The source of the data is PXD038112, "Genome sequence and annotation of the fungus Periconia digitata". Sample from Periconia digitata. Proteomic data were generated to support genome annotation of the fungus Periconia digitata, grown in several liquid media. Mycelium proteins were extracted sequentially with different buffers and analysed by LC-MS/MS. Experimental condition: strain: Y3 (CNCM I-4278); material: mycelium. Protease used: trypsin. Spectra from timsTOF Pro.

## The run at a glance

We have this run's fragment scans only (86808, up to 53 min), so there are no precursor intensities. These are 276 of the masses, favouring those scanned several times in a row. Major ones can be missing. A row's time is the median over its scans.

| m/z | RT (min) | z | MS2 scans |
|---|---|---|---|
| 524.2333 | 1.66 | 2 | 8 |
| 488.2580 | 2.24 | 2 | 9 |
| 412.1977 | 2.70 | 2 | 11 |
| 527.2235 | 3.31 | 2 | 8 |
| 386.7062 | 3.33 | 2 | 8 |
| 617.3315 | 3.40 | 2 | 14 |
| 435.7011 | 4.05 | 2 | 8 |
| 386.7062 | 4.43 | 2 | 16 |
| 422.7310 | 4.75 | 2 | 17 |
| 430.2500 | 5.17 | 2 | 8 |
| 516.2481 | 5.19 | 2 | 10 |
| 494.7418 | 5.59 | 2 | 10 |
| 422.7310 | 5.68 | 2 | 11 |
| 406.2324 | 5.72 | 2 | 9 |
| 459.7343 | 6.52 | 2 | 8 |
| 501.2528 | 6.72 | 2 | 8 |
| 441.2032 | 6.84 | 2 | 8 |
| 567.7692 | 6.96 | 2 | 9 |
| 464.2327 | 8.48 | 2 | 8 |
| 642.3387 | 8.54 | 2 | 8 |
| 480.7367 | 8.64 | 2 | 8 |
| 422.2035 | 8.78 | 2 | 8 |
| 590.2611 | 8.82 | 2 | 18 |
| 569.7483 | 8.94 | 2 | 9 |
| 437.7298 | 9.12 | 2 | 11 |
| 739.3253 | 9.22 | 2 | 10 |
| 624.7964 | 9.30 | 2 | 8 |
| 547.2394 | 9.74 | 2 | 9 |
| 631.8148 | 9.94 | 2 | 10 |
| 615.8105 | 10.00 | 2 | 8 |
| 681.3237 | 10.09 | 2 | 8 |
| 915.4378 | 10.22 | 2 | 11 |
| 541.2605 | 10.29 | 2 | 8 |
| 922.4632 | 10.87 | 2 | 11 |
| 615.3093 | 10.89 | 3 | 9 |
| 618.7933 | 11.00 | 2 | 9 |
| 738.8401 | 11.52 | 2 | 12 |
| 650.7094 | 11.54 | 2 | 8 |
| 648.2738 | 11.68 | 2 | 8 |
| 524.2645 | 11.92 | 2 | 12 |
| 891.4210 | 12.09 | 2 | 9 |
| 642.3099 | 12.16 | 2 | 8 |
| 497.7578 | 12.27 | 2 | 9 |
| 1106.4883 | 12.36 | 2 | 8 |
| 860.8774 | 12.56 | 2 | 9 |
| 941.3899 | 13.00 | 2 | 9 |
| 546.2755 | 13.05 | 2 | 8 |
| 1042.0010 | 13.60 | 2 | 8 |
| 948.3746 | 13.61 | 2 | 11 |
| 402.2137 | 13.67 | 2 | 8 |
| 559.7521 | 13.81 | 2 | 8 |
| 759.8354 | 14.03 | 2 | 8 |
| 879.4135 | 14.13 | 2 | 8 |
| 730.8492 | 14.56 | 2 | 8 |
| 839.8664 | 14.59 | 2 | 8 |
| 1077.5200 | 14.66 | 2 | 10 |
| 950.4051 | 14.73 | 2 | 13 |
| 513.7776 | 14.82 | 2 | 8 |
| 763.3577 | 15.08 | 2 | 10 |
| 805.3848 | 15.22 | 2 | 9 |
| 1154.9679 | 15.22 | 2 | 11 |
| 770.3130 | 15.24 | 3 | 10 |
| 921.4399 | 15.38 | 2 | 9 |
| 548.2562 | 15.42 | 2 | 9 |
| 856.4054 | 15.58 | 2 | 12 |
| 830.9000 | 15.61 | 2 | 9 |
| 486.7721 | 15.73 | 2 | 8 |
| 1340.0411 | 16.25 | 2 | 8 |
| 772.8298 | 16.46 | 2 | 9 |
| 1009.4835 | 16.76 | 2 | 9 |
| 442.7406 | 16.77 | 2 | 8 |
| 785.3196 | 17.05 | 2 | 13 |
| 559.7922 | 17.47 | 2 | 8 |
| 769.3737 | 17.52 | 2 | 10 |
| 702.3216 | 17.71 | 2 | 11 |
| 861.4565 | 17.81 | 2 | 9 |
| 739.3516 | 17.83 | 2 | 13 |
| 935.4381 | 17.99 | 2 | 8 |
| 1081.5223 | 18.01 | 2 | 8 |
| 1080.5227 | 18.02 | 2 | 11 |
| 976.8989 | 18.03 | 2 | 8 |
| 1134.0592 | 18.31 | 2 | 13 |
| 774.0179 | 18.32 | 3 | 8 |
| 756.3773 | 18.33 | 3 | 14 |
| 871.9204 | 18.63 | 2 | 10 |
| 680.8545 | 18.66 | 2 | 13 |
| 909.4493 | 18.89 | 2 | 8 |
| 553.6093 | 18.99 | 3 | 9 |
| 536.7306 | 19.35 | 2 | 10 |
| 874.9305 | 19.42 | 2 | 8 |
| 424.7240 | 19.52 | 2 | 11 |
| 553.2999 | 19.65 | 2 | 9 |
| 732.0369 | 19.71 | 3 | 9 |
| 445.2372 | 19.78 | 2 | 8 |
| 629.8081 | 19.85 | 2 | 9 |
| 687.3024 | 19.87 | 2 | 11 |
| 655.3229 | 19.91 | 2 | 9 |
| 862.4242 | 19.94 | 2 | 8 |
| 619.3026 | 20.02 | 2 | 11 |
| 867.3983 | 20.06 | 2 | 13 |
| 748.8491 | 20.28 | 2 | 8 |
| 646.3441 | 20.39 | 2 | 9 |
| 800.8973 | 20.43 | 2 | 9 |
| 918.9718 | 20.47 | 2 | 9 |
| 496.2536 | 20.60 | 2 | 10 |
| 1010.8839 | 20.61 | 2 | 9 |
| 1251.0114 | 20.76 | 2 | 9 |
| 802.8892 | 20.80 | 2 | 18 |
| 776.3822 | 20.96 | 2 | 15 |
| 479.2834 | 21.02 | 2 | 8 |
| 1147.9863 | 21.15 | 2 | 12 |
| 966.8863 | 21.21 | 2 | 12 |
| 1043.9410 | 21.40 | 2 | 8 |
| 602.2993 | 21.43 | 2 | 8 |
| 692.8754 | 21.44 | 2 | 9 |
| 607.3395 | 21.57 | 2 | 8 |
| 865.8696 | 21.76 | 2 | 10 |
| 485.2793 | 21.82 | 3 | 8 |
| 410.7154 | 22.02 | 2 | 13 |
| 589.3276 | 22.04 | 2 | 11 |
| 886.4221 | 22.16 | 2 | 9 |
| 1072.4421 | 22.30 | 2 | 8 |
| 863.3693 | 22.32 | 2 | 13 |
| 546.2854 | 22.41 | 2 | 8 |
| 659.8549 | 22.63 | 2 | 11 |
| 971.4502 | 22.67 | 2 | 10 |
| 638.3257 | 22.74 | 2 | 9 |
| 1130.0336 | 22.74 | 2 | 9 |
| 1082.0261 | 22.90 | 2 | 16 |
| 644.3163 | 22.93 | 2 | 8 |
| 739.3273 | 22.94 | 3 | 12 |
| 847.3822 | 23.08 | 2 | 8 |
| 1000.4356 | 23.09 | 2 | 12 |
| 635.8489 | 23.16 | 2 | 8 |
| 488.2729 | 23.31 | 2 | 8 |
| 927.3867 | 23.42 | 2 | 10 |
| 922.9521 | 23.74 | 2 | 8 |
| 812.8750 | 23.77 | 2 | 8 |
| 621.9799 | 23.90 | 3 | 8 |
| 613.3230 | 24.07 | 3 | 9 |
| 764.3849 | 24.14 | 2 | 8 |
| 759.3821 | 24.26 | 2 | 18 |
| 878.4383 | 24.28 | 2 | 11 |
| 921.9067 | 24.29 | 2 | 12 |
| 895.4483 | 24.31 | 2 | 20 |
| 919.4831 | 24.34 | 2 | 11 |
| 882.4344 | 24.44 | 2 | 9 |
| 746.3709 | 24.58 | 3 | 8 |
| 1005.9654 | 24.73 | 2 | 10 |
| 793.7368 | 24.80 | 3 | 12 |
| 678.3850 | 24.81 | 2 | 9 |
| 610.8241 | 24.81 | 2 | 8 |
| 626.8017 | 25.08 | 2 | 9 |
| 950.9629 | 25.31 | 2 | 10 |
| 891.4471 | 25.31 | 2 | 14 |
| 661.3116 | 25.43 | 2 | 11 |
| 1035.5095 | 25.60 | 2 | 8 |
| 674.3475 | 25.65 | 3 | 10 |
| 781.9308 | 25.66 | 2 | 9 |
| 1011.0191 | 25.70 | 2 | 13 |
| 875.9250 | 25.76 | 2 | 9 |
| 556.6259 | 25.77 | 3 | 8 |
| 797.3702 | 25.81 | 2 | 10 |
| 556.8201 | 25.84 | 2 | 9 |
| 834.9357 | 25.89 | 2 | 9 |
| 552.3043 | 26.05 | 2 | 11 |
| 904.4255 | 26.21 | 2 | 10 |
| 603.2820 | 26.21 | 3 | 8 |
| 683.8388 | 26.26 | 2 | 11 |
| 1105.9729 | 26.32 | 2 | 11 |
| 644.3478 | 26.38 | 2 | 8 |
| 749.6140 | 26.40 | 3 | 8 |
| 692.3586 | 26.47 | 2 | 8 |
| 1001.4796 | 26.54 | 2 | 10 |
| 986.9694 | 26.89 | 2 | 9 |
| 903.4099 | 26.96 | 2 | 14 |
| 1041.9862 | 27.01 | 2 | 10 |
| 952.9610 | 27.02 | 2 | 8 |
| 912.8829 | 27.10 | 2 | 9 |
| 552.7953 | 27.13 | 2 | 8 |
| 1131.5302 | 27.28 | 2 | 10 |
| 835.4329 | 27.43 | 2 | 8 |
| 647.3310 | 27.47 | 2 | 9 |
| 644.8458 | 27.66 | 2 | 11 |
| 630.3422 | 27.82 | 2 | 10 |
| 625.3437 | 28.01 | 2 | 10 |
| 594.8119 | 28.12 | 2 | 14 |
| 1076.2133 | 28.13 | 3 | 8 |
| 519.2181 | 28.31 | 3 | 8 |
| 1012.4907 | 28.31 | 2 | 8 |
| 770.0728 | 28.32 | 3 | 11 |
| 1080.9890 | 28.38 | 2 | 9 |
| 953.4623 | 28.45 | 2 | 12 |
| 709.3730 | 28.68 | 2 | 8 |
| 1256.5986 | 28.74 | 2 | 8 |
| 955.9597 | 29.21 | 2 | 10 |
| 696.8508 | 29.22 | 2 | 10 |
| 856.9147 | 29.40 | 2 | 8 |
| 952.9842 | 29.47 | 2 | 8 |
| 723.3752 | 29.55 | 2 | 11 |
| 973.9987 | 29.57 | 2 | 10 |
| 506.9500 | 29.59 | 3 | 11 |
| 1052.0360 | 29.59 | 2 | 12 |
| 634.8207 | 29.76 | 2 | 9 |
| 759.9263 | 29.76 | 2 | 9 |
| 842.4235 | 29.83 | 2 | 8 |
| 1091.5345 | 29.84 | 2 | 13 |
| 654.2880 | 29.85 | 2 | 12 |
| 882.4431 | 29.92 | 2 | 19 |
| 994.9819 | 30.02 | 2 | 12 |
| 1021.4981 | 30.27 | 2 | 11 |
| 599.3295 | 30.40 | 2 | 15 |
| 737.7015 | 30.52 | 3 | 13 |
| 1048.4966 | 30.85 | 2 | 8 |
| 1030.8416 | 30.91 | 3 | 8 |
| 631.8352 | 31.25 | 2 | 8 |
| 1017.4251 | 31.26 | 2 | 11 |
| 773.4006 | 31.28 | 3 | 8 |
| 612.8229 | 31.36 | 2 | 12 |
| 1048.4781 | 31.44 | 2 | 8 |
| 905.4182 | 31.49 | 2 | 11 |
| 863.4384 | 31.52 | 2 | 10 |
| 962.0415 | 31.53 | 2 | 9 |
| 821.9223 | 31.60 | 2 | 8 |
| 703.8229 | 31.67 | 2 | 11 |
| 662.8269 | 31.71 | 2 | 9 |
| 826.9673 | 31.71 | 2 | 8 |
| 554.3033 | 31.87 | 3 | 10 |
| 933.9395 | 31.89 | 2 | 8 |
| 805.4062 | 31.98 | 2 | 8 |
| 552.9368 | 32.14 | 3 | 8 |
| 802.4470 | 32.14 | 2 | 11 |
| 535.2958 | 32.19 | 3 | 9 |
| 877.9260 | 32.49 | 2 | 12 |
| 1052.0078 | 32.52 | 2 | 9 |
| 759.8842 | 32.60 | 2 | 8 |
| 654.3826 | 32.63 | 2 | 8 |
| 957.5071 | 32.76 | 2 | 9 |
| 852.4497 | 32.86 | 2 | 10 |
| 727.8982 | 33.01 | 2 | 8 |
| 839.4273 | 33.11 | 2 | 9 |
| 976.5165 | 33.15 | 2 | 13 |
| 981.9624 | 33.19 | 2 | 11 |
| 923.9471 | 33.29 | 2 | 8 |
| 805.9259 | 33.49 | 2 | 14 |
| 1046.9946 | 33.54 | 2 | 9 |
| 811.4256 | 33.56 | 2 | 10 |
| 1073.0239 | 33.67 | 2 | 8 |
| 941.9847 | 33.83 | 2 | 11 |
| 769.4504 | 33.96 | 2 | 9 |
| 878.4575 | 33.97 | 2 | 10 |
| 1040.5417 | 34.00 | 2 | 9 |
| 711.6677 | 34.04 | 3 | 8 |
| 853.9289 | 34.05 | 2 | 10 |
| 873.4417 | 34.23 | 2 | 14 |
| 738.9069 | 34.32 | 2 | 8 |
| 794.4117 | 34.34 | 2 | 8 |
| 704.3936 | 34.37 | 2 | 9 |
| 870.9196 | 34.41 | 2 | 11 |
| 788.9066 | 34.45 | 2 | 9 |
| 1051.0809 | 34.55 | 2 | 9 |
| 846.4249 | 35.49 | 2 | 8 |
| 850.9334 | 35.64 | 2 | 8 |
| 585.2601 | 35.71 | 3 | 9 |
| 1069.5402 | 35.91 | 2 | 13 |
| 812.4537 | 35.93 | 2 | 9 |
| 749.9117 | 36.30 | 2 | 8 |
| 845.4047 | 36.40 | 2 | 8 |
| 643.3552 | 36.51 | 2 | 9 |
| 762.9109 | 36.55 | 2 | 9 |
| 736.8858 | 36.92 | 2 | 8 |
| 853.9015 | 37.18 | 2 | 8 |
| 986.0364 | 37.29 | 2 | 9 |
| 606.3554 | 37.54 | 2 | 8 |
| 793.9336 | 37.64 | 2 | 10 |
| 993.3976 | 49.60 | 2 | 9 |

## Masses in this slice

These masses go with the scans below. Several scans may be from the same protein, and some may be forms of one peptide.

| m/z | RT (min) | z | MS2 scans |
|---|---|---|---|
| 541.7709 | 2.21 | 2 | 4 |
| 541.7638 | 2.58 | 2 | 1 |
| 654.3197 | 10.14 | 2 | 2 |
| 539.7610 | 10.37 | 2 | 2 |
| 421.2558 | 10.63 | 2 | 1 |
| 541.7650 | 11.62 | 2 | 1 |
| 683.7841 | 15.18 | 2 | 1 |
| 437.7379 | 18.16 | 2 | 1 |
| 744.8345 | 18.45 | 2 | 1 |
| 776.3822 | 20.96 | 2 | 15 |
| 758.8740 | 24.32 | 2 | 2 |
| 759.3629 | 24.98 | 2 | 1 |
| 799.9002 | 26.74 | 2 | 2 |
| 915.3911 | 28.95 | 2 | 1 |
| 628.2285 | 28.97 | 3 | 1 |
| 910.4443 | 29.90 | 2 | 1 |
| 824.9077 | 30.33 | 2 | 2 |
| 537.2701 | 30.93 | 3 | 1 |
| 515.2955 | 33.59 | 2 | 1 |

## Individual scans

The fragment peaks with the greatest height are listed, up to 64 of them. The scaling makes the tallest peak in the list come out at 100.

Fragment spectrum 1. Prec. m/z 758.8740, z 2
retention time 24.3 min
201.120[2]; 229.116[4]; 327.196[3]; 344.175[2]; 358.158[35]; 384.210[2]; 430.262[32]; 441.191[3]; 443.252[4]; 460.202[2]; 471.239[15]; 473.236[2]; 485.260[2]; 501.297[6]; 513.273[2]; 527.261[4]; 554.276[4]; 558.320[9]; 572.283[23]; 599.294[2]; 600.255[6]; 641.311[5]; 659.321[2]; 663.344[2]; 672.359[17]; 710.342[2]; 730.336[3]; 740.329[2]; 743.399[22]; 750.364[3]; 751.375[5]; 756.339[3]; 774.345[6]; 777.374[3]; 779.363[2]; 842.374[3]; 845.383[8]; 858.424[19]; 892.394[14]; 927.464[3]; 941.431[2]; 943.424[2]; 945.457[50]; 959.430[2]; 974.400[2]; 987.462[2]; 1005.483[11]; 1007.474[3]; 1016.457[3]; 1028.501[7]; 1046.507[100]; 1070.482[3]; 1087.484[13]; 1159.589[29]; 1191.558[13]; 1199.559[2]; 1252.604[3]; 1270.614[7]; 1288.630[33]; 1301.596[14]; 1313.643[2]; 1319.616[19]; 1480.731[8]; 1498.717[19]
Matched peaks:
430.262 → y4+
501.297 → y5+
558.320 → y6+
672.359 → y7+
743.399 → y8+
858.424 → y9+
945.457 → y10+
473.236 → y10++
1046.507 → y11+
1159.589 → y12+
1288.630 → y13+
229.116 → b2+
358.158 → b3+
471.239 → b4+
572.283 → b5+
659.321 → b6+
774.345 → b7+
845.383 → b8+
959.430 → b9+
1016.457 → b10+
1087.484 → b11+
1028.501 → y11-H2O+
1270.614 → y13-H2O+
554.276 → b5-H2O+
641.311 → b6-H2O+
756.339 → b7-H2O+
201.120 → a2+
750.364 → parent-NH3++
Assignment: DIEITSDANGAPSVK - almost certain, 99%
Protein: Fatty acid synthase subunit alpha (PDIGIT_LOCUS13350, A0A9W4UQV6)
Probable co-eluting peptide: VVQWLDDSQQATK, charge 2, m/z 759.38; its peaks: y8+ 892.394, y9+ 1005.483, y10+ 1191.558, b10+ 1199.559, y11+ 1319.616

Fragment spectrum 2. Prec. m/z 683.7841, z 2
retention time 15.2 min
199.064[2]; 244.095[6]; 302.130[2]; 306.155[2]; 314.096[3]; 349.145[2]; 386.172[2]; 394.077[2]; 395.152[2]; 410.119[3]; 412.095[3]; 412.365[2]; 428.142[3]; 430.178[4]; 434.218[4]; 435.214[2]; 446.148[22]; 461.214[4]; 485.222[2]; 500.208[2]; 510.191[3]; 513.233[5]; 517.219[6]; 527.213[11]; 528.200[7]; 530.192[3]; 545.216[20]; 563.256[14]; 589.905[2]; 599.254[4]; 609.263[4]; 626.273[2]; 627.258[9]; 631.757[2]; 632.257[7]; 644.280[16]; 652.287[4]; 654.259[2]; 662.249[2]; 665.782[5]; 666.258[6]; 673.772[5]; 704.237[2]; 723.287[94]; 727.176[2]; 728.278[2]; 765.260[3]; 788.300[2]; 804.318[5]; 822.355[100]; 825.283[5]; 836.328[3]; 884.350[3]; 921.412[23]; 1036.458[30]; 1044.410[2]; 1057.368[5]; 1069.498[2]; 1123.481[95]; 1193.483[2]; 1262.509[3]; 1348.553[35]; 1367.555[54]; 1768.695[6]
Matched peaks:
306.155 → y2+
434.218 → y3+
563.256 → y4+
723.287 → y5+
822.355 → y6+
921.412 → y7+
461.214 → y7++
1036.458 → y8+
1123.481 → y9+
244.095 → b2+
446.148 → b4+
545.216 → b5+
644.280 → b6+
804.318 → b7+
314.096 → b3-NH3+
428.142 → b4-H2O+
527.213 → b5-H2O+
528.200 → b5-NH3+
626.273 → b6-H2O+
627.258 → b6-NH3+
517.219 → a5+
302.130 → SDV internal
Assignment: NESDVVC(+57.02)EQMR - almost certain, 99%
Protein: Fatty acid synthase subunit alpha (PDIGIT_LOCUS13350, A0A9W4UQV6)

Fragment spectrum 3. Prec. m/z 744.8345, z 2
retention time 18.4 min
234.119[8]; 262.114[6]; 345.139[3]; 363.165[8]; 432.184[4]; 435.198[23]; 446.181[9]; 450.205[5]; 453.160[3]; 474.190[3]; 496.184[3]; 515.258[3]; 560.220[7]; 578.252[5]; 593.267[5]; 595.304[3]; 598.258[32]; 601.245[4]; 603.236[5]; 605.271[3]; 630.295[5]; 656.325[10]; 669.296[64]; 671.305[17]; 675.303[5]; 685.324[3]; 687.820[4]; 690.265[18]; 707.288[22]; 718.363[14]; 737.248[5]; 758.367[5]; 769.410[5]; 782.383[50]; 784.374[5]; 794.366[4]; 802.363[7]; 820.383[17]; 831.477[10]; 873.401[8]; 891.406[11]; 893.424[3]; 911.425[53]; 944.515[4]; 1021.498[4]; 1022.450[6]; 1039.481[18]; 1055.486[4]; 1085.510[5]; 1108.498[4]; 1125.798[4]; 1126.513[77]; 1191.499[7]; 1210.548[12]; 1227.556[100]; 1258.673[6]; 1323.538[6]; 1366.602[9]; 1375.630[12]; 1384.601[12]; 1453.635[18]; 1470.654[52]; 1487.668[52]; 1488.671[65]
Matched peaks:
435.198 → y3+
598.258 → y4+
669.296 → y5+
782.383 → y6+
911.425 → y7+
1039.481 → y8+
1126.513 → y9+
1227.556 → y10+
687.820 → y11++
262.114 → b2+
363.165 → b3+
450.205 → b4+
578.252 → b5+
707.288 → b6+
820.383 → b7+
891.406 → b8+
893.424 → y7-H2O+
1022.450 → y8-NH3+
1108.498 → y9-H2O+
1210.548 → y10-NH3+
605.271 → y10-H2O++
432.184 → b4-H2O+
690.265 → b6-NH3+
802.363 → b7-H2O+
873.401 → b8-H2O+
234.119 → a2+
1488.671 → parent+
345.139 → SQE internal
Assignment: NFTSQEIAYC(+57.02)QK - almost certain, 99%
Protein: Fatty acid synthase subunit alpha (PDIGIT_LOCUS13350, A0A9W4UQV6)

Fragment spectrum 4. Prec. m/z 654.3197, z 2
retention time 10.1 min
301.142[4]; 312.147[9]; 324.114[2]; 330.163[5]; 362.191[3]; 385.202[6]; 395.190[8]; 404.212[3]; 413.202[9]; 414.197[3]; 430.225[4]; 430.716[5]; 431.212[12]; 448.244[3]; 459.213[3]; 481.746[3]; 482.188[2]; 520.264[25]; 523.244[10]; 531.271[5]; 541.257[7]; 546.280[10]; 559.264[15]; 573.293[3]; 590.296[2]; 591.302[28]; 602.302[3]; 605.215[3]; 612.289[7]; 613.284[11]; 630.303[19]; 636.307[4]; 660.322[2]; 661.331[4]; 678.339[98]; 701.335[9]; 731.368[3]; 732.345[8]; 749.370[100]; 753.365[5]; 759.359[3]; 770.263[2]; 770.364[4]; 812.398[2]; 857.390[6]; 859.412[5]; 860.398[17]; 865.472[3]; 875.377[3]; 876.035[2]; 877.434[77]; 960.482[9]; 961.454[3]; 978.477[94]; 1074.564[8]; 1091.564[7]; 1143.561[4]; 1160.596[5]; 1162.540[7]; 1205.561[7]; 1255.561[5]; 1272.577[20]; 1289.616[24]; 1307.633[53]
Matched peaks:
520.264 → y5+
591.302 → y6+
678.339 → y7+
749.370 → y8+
877.434 → y9+
978.477 → y10+
1091.564 → y11+
546.280 → y11++
330.163 → b3+
431.212 → b4+
559.264 → b5+
630.303 → b6+
573.293 → y6-H2O+
660.322 → y7-H2O+
731.368 → y8-H2O+
732.345 → y8-NH3+
859.412 → y9-H2O+
860.398 → y9-NH3+
430.225 → y9-H2O++
430.716 → y9-NH3++
960.482 → y10-H2O+
961.454 → y10-NH3+
1074.564 → y11-NH3+
1160.596 → y12-H2O+
312.147 → b3-H2O+
413.202 → b4-H2O+
541.257 → b5-H2O+
612.289 → b6-H2O+
613.284 → b6-NH3+
770.364 → b8-H2O+
857.390 → b9-H2O+
531.271 → a5+
1307.633 → parent+
Assignment: ESITQASASANTK - almost certain, 99%
Protein: Fatty acid synthase subunit alpha (PDIGIT_LOCUS13350, A0A9W4UQV6)

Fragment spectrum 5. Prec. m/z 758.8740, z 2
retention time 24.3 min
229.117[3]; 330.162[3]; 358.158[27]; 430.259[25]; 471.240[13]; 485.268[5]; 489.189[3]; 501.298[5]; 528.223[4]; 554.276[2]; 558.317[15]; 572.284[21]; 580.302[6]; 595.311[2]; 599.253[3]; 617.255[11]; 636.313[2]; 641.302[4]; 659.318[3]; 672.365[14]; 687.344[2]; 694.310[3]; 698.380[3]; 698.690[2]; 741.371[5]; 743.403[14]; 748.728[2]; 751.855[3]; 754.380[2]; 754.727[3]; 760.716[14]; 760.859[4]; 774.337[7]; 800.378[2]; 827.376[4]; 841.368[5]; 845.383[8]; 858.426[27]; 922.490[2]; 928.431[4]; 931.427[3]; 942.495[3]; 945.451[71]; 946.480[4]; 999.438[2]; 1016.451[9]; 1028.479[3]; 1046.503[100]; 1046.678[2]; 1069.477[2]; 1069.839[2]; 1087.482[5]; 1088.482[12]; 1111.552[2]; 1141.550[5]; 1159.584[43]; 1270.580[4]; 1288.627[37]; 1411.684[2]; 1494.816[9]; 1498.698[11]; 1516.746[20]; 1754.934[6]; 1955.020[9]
The same precursor as scan 1 and at about the same time. Shared peaks include scan 1's y6+, y7+, y8+, y9+, y10+, y11+, y12+ and y13+.
Matched peaks:
430.259 → y4+
501.298 → y5+
558.317 → y6+
672.365 → y7+
743.403 → y8+
858.426 → y9+
945.451 → y10+
1046.503 → y11+
1159.584 → y12+
580.302 → y12++
1288.627 → y13+
229.117 → b2+
358.158 → b3+
471.240 → b4+
572.284 → b5+
659.318 → b6+
774.337 → b7+
845.383 → b8+
1016.451 → b10+
1087.482 → b11+
928.431 → y10-NH3+
1028.479 → y11-H2O+
636.313 → y13-NH3++
554.276 → b5-H2O+
641.302 → b6-H2O+
827.376 → b8-H2O+
1069.477 → b11-H2O+
330.162 → a3+
1516.746 → parent+
Assignment: DIEITSDANGAPSVK - almost certain, 99%
Protein: Fatty acid synthase subunit alpha (PDIGIT_LOCUS13350, A0A9W4UQV6)

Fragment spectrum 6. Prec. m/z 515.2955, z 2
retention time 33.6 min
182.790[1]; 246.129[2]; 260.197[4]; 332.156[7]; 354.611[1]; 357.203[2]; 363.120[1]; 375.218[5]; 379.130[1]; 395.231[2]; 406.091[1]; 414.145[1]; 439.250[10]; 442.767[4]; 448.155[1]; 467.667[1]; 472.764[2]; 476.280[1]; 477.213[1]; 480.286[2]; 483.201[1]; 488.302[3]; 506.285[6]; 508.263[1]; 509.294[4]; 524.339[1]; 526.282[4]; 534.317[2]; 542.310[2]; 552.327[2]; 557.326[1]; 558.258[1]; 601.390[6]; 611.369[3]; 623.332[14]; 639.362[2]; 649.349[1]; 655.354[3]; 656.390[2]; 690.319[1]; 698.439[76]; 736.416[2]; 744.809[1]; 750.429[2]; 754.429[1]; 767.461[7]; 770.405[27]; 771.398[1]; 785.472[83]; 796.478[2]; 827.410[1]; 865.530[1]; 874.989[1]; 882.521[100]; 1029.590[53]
Matched peaks:
260.197 → y2+
375.218 → y3+
488.302 → y4+
601.390 → y5+
698.439 → y6+
785.472 → y7+
882.521 → y8+
332.156 → b3+
770.405 → b7+
767.461 → y7-H2O+
506.285 → parent-H2O++
1029.590 → parent+
439.250 → PLLD internal
623.332 → PSPLLD internal
Assignment: FPSPLLDIK - almost certain, 99%
Protein: Fatty acid synthase subunit alpha (PDIGIT_LOCUS13350, A0A9W4UQV6)

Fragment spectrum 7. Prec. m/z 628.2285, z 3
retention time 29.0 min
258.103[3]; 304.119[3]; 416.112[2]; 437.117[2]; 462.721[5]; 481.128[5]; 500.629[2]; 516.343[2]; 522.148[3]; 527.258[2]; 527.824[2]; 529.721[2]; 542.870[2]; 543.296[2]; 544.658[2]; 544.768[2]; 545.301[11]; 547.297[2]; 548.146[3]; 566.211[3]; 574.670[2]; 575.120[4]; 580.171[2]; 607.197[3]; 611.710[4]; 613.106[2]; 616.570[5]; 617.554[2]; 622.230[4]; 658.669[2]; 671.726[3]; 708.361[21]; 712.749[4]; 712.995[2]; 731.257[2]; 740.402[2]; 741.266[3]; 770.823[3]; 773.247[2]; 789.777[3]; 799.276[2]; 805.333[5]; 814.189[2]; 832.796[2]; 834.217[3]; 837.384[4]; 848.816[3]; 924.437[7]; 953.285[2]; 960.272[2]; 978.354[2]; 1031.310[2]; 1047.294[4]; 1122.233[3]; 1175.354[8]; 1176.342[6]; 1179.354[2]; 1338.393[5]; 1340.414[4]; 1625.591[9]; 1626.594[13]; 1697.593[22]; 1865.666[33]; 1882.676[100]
Matched peaks:
545.301 → y4+
708.361 → y5+
924.437 → y7+
462.721 → y7++
1625.591 → y12+
848.816 → y13++
566.211 → y13+++
1338.393 → b11+
622.230 → parent-H2O+++
1882.676 → parent+
1626.594 → y12+ isotope
Assignment: DAAQEFDESEYLQER + an iron(III) ion in place of three protons (+52.911 Da) (site open) - about even, 40%
Protein: Fatty acid synthase subunit alpha (PDIGIT_LOCUS13350, A0A9W4UQV6), if the peptide is right

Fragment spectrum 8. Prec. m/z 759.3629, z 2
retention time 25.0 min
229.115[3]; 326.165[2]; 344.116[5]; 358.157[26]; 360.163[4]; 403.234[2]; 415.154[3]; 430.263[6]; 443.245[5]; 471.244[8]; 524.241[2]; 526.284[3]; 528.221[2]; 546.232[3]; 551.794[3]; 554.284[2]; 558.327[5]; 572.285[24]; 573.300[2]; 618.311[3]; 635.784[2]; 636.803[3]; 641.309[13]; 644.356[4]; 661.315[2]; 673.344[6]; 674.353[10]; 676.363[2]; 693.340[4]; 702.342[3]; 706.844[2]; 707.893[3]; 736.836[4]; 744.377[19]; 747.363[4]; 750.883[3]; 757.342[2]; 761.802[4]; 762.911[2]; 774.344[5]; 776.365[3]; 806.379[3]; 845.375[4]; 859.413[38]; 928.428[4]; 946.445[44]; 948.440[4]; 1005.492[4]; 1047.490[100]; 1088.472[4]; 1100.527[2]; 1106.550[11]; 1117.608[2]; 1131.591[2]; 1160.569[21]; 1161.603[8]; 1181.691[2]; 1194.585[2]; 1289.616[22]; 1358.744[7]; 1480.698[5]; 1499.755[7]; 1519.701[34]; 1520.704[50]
Relative to scan 1, this peptide measures about 0.98 Da heavier. The peaks in common include that scan's b2+, b3+, b4+, b5+, b7+, b8+, y4+ and y6+. Shifted by that mass: scan 1's b11+ to 1088.472, y7+ to 673.344, y8+ to 744.377, y9+ to 859.413, y10+ to 946.445.
Matched peaks:
430.263 → y4+
558.327 → y6+
673.344 → y7+
744.377 → y8+
859.413 → y9+
946.445 → y10+
1047.490 → y11+
524.241 → y11++
1160.569 → y12+
1289.616 → y13+
229.115 → b2+
358.157 → b3+
471.244 → b4+
572.285 → b5+
774.344 → b7+
845.375 → b8+
1088.472 → b11+
928.428 → y10-H2O+
636.803 → y13-NH3++
693.340 → y14-NH3++
554.284 → b5-H2O+
641.309 → b6-H2O+
443.245 → a4+
Assignment: DIEITSDAN(+0.98)GAPSVK - almost certain, 99%
Protein: Fatty acid synthase subunit alpha (PDIGIT_LOCUS13350, A0A9W4UQV6)

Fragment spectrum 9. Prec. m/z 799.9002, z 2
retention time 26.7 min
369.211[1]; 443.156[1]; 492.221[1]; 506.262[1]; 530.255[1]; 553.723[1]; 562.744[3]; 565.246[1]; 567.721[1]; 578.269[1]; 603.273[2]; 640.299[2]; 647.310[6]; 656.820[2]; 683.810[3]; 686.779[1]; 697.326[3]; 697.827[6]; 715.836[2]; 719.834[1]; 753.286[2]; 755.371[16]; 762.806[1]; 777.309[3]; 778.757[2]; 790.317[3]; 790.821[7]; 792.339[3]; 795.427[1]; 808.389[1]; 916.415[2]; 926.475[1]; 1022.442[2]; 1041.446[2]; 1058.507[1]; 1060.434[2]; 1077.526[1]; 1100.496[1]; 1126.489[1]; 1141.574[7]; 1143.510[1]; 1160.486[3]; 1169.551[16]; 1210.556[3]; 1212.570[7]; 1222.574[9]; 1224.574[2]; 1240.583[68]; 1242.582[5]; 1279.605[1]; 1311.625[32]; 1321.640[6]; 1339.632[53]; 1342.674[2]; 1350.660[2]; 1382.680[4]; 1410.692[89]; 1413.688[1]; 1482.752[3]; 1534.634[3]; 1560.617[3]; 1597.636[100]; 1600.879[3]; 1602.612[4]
Matched peaks:
1212.570 → y12+
926.475 → b9+
1169.551 → b11+
1240.583 → b12+
1339.632 → b13+
1410.692 → b14+
755.371 → b15++
369.211 → b4-H2O+
1222.574 → b12-H2O+
1321.640 → b13-H2O+
697.326 → b14-NH3++
Assignment: VSISISHSDDQAVAVA - more likely than not, 80%
Protein: Fatty acid synthase subunit alpha (PDIGIT_LOCUS13350, A0A9W4UQV6), if the peptide is right

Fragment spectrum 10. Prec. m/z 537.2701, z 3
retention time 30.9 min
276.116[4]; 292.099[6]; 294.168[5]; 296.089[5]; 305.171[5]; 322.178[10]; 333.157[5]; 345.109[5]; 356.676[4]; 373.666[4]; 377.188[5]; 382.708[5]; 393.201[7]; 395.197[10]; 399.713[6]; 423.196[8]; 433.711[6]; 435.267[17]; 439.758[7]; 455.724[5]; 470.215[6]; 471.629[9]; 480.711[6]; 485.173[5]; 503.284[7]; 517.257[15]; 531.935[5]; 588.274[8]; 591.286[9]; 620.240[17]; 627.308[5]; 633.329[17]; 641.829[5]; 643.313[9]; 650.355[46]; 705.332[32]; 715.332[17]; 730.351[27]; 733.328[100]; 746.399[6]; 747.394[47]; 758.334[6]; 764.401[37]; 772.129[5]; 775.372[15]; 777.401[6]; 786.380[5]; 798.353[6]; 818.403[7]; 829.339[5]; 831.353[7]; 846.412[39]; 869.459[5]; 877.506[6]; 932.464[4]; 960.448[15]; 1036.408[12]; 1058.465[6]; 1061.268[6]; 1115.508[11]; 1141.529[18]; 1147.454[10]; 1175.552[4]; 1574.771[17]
Matched peaks:
435.267 → y3+
650.355 → y5+
764.401 → y6+
382.708 → y6++
877.506 → y7+
620.240 → b5+
733.328 → b6+
846.412 → b7+
960.448 → b8+
1175.552 → b10+
588.274 → b10++
633.329 → y5-NH3+
746.399 → y6-H2O+
641.829 → y11-NH3++
715.332 → b6-H2O+
705.332 → a6+
932.464 → a8+
423.196 → HDGL internal
Assignment: YFHDGLINNTIFR - highly likely, 90%
Protein: Fatty acid synthase subunit alpha (PDIGIT_LOCUS13350, A0A9W4UQV6)

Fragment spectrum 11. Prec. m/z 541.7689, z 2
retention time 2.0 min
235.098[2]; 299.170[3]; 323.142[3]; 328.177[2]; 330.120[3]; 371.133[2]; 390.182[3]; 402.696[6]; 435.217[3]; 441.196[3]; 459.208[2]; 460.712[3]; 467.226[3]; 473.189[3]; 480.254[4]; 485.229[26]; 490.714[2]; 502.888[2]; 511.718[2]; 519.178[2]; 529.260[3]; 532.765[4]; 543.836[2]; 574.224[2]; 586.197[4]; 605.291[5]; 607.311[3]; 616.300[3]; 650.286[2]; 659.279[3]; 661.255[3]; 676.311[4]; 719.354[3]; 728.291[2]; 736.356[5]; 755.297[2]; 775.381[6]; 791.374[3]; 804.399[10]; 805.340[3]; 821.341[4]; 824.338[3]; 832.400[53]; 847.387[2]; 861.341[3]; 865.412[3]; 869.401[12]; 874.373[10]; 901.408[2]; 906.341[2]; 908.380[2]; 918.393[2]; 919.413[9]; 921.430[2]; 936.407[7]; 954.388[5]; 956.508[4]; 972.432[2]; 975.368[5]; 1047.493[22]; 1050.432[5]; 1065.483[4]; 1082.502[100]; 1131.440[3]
Matched peaks:
676.311 → y6+
775.381 → y7+
832.400 → y8+
485.229 → y9++
607.311 → b6+
736.356 → b7+
865.412 → b8+
459.208 → y4-NH3+
659.279 → y6-NH3+
847.387 → b8-H2O+
532.765 → parent-H2O++
Assignment: LHGVAEEEAK - almost certain, 99%
Protein: Fatty acid synthase subunit alpha (PDIGIT_LOCUS13350, A0A9W4UQV6)

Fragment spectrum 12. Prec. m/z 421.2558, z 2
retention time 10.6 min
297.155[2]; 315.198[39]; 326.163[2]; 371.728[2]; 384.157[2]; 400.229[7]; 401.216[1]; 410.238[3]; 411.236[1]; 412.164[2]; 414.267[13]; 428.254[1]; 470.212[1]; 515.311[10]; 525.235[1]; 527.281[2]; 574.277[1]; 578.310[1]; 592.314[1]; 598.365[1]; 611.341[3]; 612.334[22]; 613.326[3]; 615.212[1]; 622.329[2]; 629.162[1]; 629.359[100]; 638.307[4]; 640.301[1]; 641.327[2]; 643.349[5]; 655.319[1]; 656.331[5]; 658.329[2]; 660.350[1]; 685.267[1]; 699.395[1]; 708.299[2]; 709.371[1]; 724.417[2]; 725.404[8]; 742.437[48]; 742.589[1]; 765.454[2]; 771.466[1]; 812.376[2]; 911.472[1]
Matched peaks:
315.198 → y3+
414.267 → y4+
515.311 → y5+
629.359 → y6+
742.437 → y7+
371.728 → y7++
428.254 → b4+
611.341 → y6-H2O+
612.334 → y6-NH3+
724.417 → y7-H2O+
725.404 → y7-NH3+
410.238 → b4-H2O+
Assignment: VLNTVPAK - almost certain, 99%
Protein: Fatty acid synthase subunit alpha (PDIGIT_LOCUS13350, A0A9W4UQV6)

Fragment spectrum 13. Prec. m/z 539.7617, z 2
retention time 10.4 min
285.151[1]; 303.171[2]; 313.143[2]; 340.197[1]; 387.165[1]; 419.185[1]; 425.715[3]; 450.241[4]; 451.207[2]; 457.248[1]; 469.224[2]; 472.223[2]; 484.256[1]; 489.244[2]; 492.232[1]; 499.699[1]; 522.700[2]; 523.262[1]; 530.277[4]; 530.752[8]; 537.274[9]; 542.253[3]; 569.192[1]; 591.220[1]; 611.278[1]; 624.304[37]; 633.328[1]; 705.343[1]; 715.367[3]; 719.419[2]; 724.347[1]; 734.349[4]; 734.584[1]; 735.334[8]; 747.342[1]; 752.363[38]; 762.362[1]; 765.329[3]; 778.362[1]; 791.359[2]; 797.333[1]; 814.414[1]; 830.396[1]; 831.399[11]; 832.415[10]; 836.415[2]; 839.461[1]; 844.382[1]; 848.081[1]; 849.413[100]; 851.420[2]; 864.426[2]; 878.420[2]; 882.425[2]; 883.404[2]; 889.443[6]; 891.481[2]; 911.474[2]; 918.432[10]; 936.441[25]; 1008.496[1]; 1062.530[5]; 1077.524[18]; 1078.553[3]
Matched peaks:
303.171 → y3+
450.241 → y4+
537.274 → y5+
624.304 → y6+
752.363 → y7+
849.413 → y8+
936.441 → y9+
542.253 → b6+
734.349 → y7-H2O+
735.334 → y7-NH3+
831.399 → y8-H2O+
918.432 → y9-H2O+
611.278 → b7-H2O+
530.752 → parent-H2O++
Assignment: AASPQSSFAGR - almost certain, 99%
Protein: Fatty acid synthase subunit alpha (PDIGIT_LOCUS13350, A0A9W4UQV6)

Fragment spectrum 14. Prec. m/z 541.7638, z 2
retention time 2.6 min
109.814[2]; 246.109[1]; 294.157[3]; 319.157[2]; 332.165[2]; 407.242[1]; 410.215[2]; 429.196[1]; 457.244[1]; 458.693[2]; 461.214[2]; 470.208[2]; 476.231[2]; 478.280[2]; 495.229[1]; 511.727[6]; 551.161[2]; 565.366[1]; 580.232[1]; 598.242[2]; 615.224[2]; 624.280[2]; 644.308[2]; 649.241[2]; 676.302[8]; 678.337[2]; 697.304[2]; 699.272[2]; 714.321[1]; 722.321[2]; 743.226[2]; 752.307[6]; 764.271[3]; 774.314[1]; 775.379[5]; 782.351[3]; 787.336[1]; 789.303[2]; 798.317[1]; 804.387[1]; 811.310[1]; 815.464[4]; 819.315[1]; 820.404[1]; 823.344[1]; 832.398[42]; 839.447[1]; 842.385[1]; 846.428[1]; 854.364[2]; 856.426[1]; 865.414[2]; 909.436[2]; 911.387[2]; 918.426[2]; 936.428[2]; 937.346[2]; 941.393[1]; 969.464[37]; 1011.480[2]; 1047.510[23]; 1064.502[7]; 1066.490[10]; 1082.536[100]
Same precursor as scan 11. Recurring here: that scan's b8+, y6+, y7+ and y8+.
Matched peaks:
476.231 → y4+
676.302 → y6+
775.379 → y7+
832.398 → y8+
969.464 → y9+
407.242 → b4+
478.280 → b5+
865.414 → b8+
936.428 → b9+
918.426 → b9-H2O+
1082.536 → parent+
294.157 → HGV internal
429.196 → VAEE internal
Assignment: LHGVAEEEAK - highly likely, 90%
Protein: Fatty acid synthase subunit alpha (PDIGIT_LOCUS13350, A0A9W4UQV6)

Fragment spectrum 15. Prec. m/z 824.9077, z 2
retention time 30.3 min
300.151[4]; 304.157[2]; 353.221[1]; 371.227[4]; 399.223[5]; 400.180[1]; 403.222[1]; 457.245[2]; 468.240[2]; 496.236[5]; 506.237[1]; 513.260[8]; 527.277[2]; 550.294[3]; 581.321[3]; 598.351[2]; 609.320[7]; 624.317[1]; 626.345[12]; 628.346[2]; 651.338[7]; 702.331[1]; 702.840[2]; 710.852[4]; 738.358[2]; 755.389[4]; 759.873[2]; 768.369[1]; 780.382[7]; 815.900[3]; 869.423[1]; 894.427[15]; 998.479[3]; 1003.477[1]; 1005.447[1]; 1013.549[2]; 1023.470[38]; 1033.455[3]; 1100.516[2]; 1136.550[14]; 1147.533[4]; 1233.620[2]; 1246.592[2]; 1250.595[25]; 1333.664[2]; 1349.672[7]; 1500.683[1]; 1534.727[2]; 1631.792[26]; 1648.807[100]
Matched peaks:
304.157 → y2+
403.222 → y3+
550.294 → y4+
651.338 → y5+
780.382 → y6+
894.427 → y7+
1023.470 → y8+
1136.550 → y9+
1250.595 → y10+
1349.672 → y11+
710.852 → y12++
768.369 → y13++
300.151 → b3+
399.223 → b4+
513.260 → b5+
626.345 → b6+
755.389 → b7+
869.423 → b8+
998.479 → b9+
1246.592 → b11+
1005.447 → y8-H2O+
702.331 → y12-NH3++
496.236 → b5-NH3+
609.320 → b6-NH3+
738.358 → b7-NH3+
371.227 → a4+
598.351 → a6+
815.900 → parent-H2O++
1648.807 → parent+
400.180 → DAVN internal
Assignment: IDAVNIENETFVER - almost certain, 99%
Protein: Fatty acid synthase subunit alpha (PDIGIT_LOCUS13350, A0A9W4UQV6)

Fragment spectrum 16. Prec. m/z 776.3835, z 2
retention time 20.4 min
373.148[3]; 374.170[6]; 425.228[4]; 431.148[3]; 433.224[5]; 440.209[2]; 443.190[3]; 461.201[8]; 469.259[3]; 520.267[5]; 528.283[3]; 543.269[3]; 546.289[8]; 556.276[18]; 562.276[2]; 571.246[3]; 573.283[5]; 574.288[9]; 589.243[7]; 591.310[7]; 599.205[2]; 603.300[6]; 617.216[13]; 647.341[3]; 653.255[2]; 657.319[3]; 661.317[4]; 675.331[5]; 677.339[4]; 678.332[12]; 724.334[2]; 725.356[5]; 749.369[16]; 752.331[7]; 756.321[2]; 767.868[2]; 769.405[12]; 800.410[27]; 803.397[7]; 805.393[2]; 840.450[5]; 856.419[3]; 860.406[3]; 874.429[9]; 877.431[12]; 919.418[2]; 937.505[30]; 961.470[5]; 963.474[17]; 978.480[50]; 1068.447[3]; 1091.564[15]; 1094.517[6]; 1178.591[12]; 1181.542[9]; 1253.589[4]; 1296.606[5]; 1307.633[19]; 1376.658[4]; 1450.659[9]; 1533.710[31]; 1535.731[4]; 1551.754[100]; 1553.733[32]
Against scan 4, the neutral mass is about 244.13 Da heavier. Recurring here: scan 4's y5+, y6+, y7+, y8+, y9+, y10+, y11+ and y11++. Shifted by that mass: that scan's b3+ to 574.288 (b5+ here), b4+ to 675.331 (b6+ here), b5+ to 803.397 (b7+ here), b6+ to 874.429 (b8+ here).
Matched peaks:
520.267 → y5+
591.310 → y6+
678.332 → y7+
749.369 → y8+
877.431 → y9+
978.480 → y10+
1091.564 → y11+
546.289 → y11++
1178.591 → y12+
1307.633 → y13+
374.170 → b3+
461.201 → b4+
574.288 → b5+
675.331 → b6+
803.397 → b7+
874.429 → b8+
961.470 → b9+
661.317 → y7-NH3+
860.406 → y9-NH3+
443.190 → b4-H2O+
556.276 → b5-H2O+
657.319 → b6-H2O+
856.419 → b8-H2O+
647.341 → a6+
767.868 → parent-NH3++
1551.754 → parent+
Assignment: MLESITQASASANTK - almost certain, 99%
Protein: Fatty acid synthase subunit alpha (PDIGIT_LOCUS13350, A0A9W4UQV6)
Probable co-eluting peptide: EAVASMYPESPATAK, charge 2, m/z 776.37; its peaks: y8+ 800.410, y9+ 963.474, y10+ 1094.517, y11+ 1181.542

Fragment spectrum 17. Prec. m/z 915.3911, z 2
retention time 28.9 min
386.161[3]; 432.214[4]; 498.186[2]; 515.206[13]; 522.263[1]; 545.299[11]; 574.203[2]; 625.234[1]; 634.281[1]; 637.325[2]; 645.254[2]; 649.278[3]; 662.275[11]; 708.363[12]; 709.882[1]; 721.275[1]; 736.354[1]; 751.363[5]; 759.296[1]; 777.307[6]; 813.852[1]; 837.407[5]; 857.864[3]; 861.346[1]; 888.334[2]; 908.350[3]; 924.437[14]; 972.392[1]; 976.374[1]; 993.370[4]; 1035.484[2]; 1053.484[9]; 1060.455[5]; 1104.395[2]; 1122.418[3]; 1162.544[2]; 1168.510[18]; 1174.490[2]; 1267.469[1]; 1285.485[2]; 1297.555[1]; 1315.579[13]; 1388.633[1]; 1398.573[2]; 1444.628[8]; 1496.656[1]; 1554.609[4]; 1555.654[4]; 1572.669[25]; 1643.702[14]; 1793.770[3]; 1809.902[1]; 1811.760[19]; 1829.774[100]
Matched peaks:
432.214 → y3+
545.299 → y4+
708.363 → y5+
837.407 → y6+
924.437 → y7+
1053.484 → y8+
1168.510 → y9+
1315.579 → y10+
1444.628 → y11+
1572.669 → y12+
1643.702 → y13+
386.161 → b4+
515.206 → b5+
662.275 → b6+
777.307 → b7+
993.370 → b9+
1122.418 → b10+
1285.485 → b11+
1398.573 → b12+
1035.484 → y8-H2O+
1297.555 → y10-H2O+
649.278 → y10-H2O++
1555.654 → y12-NH3+
813.852 → y13-NH3++
498.186 → b5-NH3+
645.254 → b6-NH3+
759.296 → b7-H2O+
888.334 → b8-H2O+
1104.395 → b10-H2O+
1267.469 → b11-H2O+
634.281 → a6+
1829.774 → parent+
Assignment: DAAQEFDESEYLQER - almost certain, 99%
Protein: Fatty acid synthase subunit alpha (PDIGIT_LOCUS13350, A0A9W4UQV6)

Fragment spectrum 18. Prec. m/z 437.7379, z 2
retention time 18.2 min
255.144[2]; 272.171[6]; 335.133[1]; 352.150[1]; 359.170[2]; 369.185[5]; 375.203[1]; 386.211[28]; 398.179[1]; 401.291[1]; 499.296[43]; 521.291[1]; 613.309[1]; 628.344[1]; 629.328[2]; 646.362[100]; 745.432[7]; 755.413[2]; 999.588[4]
Matched peaks:
272.171 → y2+
386.211 → y3+
499.296 → y4+
646.362 → y5+
745.432 → y6+
255.144 → y2-NH3+
369.185 → y3-NH3+
629.328 → y5-NH3+
375.203 → FLN internal
Assignment: EVFLNPR - almost certain, 99%
Protein: Fatty acid synthase subunit alpha (PDIGIT_LOCUS13350, A0A9W4UQV6)

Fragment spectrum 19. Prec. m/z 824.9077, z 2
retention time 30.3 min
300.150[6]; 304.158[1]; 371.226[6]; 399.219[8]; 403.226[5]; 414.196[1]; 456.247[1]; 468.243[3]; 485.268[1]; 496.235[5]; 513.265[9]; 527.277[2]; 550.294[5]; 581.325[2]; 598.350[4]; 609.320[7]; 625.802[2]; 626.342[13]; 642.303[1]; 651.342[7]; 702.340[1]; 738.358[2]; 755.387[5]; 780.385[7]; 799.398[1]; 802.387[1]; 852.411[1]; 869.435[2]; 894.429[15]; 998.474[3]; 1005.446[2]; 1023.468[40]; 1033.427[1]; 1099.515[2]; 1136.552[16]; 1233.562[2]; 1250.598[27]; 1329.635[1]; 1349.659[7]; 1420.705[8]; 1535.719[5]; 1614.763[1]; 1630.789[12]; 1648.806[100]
The same precursor as scan 15 and at about the same time. The peaks in common include scan 15's y4+, y5+, y6+, y7+, y8+, y9+, y10+ and y11+.
Matched peaks:
304.158 → y2+
403.226 → y3+
550.294 → y4+
651.342 → y5+
780.385 → y6+
894.429 → y7+
1023.468 → y8+
1136.552 → y9+
1250.598 → y10+
625.802 → y10++
1349.659 → y11+
1420.705 → y12+
1535.719 → y13+
300.150 → b3+
399.219 → b4+
513.265 → b5+
626.342 → b6+
755.387 → b7+
869.435 → b8+
998.474 → b9+
1099.515 → b10+
1005.446 → y8-H2O+
1233.562 → y10-NH3+
702.340 → y12-NH3++
496.235 → b5-NH3+
609.320 → b6-NH3+
738.358 → b7-NH3+
852.411 → b8-NH3+
371.226 → a4+
485.268 → a5+
598.350 → a6+
1648.806 → parent+
Assignment: IDAVNIENETFVER - almost certain, 99%
Protein: Fatty acid synthase subunit alpha (PDIGIT_LOCUS13350, A0A9W4UQV6)

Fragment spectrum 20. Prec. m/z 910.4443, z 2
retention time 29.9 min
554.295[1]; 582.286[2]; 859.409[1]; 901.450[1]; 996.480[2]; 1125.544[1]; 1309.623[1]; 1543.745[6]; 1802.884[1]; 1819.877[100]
Matched peaks:
859.409 → y7+
996.480 → y8+
1309.623 → y11+
1543.745 → y13+
582.286 → b5+
554.295 → a5+
901.450 → parent-H2O++
1819.877 → parent+
Assignment: YLYAALEHTEFATYK - highly likely, 90%
Protein: Fatty acid synthase subunit alpha (PDIGIT_LOCUS13350, A0A9W4UQV6)

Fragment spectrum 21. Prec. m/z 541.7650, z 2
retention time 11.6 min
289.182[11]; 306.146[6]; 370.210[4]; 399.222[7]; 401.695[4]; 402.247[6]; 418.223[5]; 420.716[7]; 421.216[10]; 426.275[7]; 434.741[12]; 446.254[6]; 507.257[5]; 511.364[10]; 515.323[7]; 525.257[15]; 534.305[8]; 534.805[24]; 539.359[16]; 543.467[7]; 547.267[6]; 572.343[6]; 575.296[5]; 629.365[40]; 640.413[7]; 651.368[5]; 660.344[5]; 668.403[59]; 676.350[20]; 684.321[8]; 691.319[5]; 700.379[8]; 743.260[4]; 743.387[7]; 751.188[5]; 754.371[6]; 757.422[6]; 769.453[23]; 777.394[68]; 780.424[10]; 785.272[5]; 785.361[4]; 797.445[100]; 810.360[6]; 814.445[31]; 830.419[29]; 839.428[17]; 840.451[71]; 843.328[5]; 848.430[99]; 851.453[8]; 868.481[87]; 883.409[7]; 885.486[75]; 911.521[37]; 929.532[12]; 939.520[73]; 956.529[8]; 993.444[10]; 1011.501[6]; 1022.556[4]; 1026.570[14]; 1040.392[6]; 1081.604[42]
Matched peaks: no ion series assigned
Assignment: unknown

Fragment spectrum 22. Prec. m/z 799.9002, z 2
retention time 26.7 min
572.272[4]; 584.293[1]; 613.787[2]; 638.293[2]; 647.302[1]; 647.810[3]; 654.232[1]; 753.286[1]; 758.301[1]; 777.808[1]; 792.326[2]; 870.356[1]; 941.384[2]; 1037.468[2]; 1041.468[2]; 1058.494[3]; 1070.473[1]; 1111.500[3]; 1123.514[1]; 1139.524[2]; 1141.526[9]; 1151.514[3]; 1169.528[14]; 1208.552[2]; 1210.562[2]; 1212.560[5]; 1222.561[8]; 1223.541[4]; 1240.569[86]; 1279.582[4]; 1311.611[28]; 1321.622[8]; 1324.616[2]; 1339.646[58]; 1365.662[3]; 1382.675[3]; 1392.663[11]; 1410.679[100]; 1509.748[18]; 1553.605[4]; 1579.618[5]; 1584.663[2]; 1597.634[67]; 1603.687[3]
Matched peaks:
1212.560 → y12+
1041.468 → b10+
1169.528 → b11+
1240.569 → b12+
1339.646 → b13+
1410.679 → b14+
1509.748 → b15+
1151.514 → b11-H2O+
1222.561 → b12-H2O+
1223.541 → b12-NH3+
1321.622 → b13-H2O+
1392.663 → b14-H2O+
1382.675 → a14+
Assignment: VSISISHSDDQAVAVA - more likely than not, 80%
Protein: Fatty acid synthase subunit alpha (PDIGIT_LOCUS13350, A0A9W4UQV6), if the peptide is right

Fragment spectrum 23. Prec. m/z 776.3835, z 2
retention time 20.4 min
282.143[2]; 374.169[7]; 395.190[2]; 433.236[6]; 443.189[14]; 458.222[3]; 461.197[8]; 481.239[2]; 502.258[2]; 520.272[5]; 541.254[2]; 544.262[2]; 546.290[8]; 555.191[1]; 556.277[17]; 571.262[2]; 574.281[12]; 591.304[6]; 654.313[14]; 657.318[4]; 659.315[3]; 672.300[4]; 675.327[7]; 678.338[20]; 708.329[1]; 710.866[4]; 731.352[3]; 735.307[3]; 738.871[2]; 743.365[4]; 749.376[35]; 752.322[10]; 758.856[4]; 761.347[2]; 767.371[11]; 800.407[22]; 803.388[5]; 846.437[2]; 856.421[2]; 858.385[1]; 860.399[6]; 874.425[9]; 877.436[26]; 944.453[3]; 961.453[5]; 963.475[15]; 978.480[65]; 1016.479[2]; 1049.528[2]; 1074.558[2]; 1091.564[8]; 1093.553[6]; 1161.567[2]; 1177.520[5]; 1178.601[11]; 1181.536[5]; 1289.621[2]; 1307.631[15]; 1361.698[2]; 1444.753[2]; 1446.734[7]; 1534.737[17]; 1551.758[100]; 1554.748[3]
Same precursor as scan 16 and at about the same time. Recurring here: scan 16's y7+, y8+, y9+, y10+, y11+, y11++, y12+ and y13+.
Matched peaks:
433.236 → y4+
520.272 → y5+
591.304 → y6+
678.338 → y7+
749.376 → y8+
877.436 → y9+
978.480 → y10+
1091.564 → y11+
546.290 → y11++
1178.601 → y12+
1307.631 → y13+
654.313 → y13++
710.866 → y14++
374.169 → b3+
461.197 → b4+
574.281 → b5+
675.327 → b6+
803.388 → b7+
874.425 → b8+
961.453 → b9+
502.258 → y5-H2O+
731.352 → y8-H2O+
860.399 → y9-NH3+
481.239 → y10-NH3++
1074.558 → y11-NH3+
1161.567 → y12-NH3+
1289.621 → y13-H2O+
443.189 → b4-H2O+
556.277 → b5-H2O+
657.318 → b6-H2O+
856.421 → b8-H2O+
944.453 → b9-NH3+
767.371 → parent-H2O++
1551.758 → parent+
Assignment: MLESITQASASANTK - almost certain, 99%
Protein: Fatty acid synthase subunit alpha (PDIGIT_LOCUS13350, A0A9W4UQV6)
Probable co-eluting peptide: EAVASMYPESPATAK, charge 2, m/z 776.37; its peaks: b5+ 458.222, b7+ 752.322, y8+ 800.407, y9+ 963.475, y11+ 1181.536

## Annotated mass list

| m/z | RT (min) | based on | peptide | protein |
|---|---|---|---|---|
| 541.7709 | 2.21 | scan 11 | LHGVAEEEAK | Fatty acid synthase subunit alpha (A0A9W4UQV6) |
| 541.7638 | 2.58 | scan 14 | LHGVAEEEAK | Fatty acid synthase subunit alpha (A0A9W4UQV6) |
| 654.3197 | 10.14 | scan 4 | ESITQASASANTK | Fatty acid synthase subunit alpha (A0A9W4UQV6) |
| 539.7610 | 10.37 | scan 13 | AASPQSSFAGR | Fatty acid synthase subunit alpha (A0A9W4UQV6) |
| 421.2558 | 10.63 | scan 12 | VLNTVPAK | Fatty acid synthase subunit alpha (A0A9W4UQV6) |
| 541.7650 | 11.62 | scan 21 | no label | - |
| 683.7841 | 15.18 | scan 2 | NESDVVC(+57.02)EQMR | Fatty acid synthase subunit alpha (A0A9W4UQV6) |
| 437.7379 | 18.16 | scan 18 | EVFLNPR | Fatty acid synthase subunit alpha (A0A9W4UQV6) |
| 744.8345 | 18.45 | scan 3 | NFTSQEIAYC(+57.02)QK | Fatty acid synthase subunit alpha (A0A9W4UQV6) |
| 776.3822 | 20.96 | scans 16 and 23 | MLESITQASASANTK | Fatty acid synthase subunit alpha (A0A9W4UQV6) |
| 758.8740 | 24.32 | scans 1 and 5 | DIEITSDANGAPSVK | Fatty acid synthase subunit alpha (A0A9W4UQV6) |
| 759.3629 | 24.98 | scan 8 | DIEITSDAN(+0.98)GAPSVK | Fatty acid synthase subunit alpha (A0A9W4UQV6) |
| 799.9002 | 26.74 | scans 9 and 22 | VSISISHSDDQAVAVA (uncertain) | Fatty acid synthase subunit alpha (A0A9W4UQV6), if the peptide is right |
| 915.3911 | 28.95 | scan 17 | DAAQEFDESEYLQER | Fatty acid synthase subunit alpha (A0A9W4UQV6) |
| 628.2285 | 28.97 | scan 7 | DAAQEFDESEYLQER with an iron(III) ion in place of three protons (+52.911 Da); the site is not settled (only a guess) | Fatty acid synthase subunit alpha (A0A9W4UQV6), if the peptide is right |
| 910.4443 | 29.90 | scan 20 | YLYAALEHTEFATYK | Fatty acid synthase subunit alpha (A0A9W4UQV6) |
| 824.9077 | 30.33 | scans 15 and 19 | IDAVNIENETFVER | Fatty acid synthase subunit alpha (A0A9W4UQV6) |
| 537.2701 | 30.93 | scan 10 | YFHDGLINNTIFR | Fatty acid synthase subunit alpha (A0A9W4UQV6) |
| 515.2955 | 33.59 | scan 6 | FPSPLLDIK | Fatty acid synthase subunit alpha (A0A9W4UQV6) |

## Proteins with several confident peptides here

- Scans 1, 2, 3, 4, 5, 6, 8, 10, 11, 12, 13, 14, 15, 16, 17, 18, 19, 20 and 23: 14 peptides of Fatty acid synthase subunit alpha (PDIGIT_LOCUS13350, A0A9W4UQV6). These scans cover residues 1411-1419, 1452-1466, 1529-1539, 1637-1651, 1664-1676, 1690-1696, 1713-1720, 1730-1744, 1752-1788 and 1812-1836 of its 1862 residues. Scans 7, 9 and 22 may belong here too.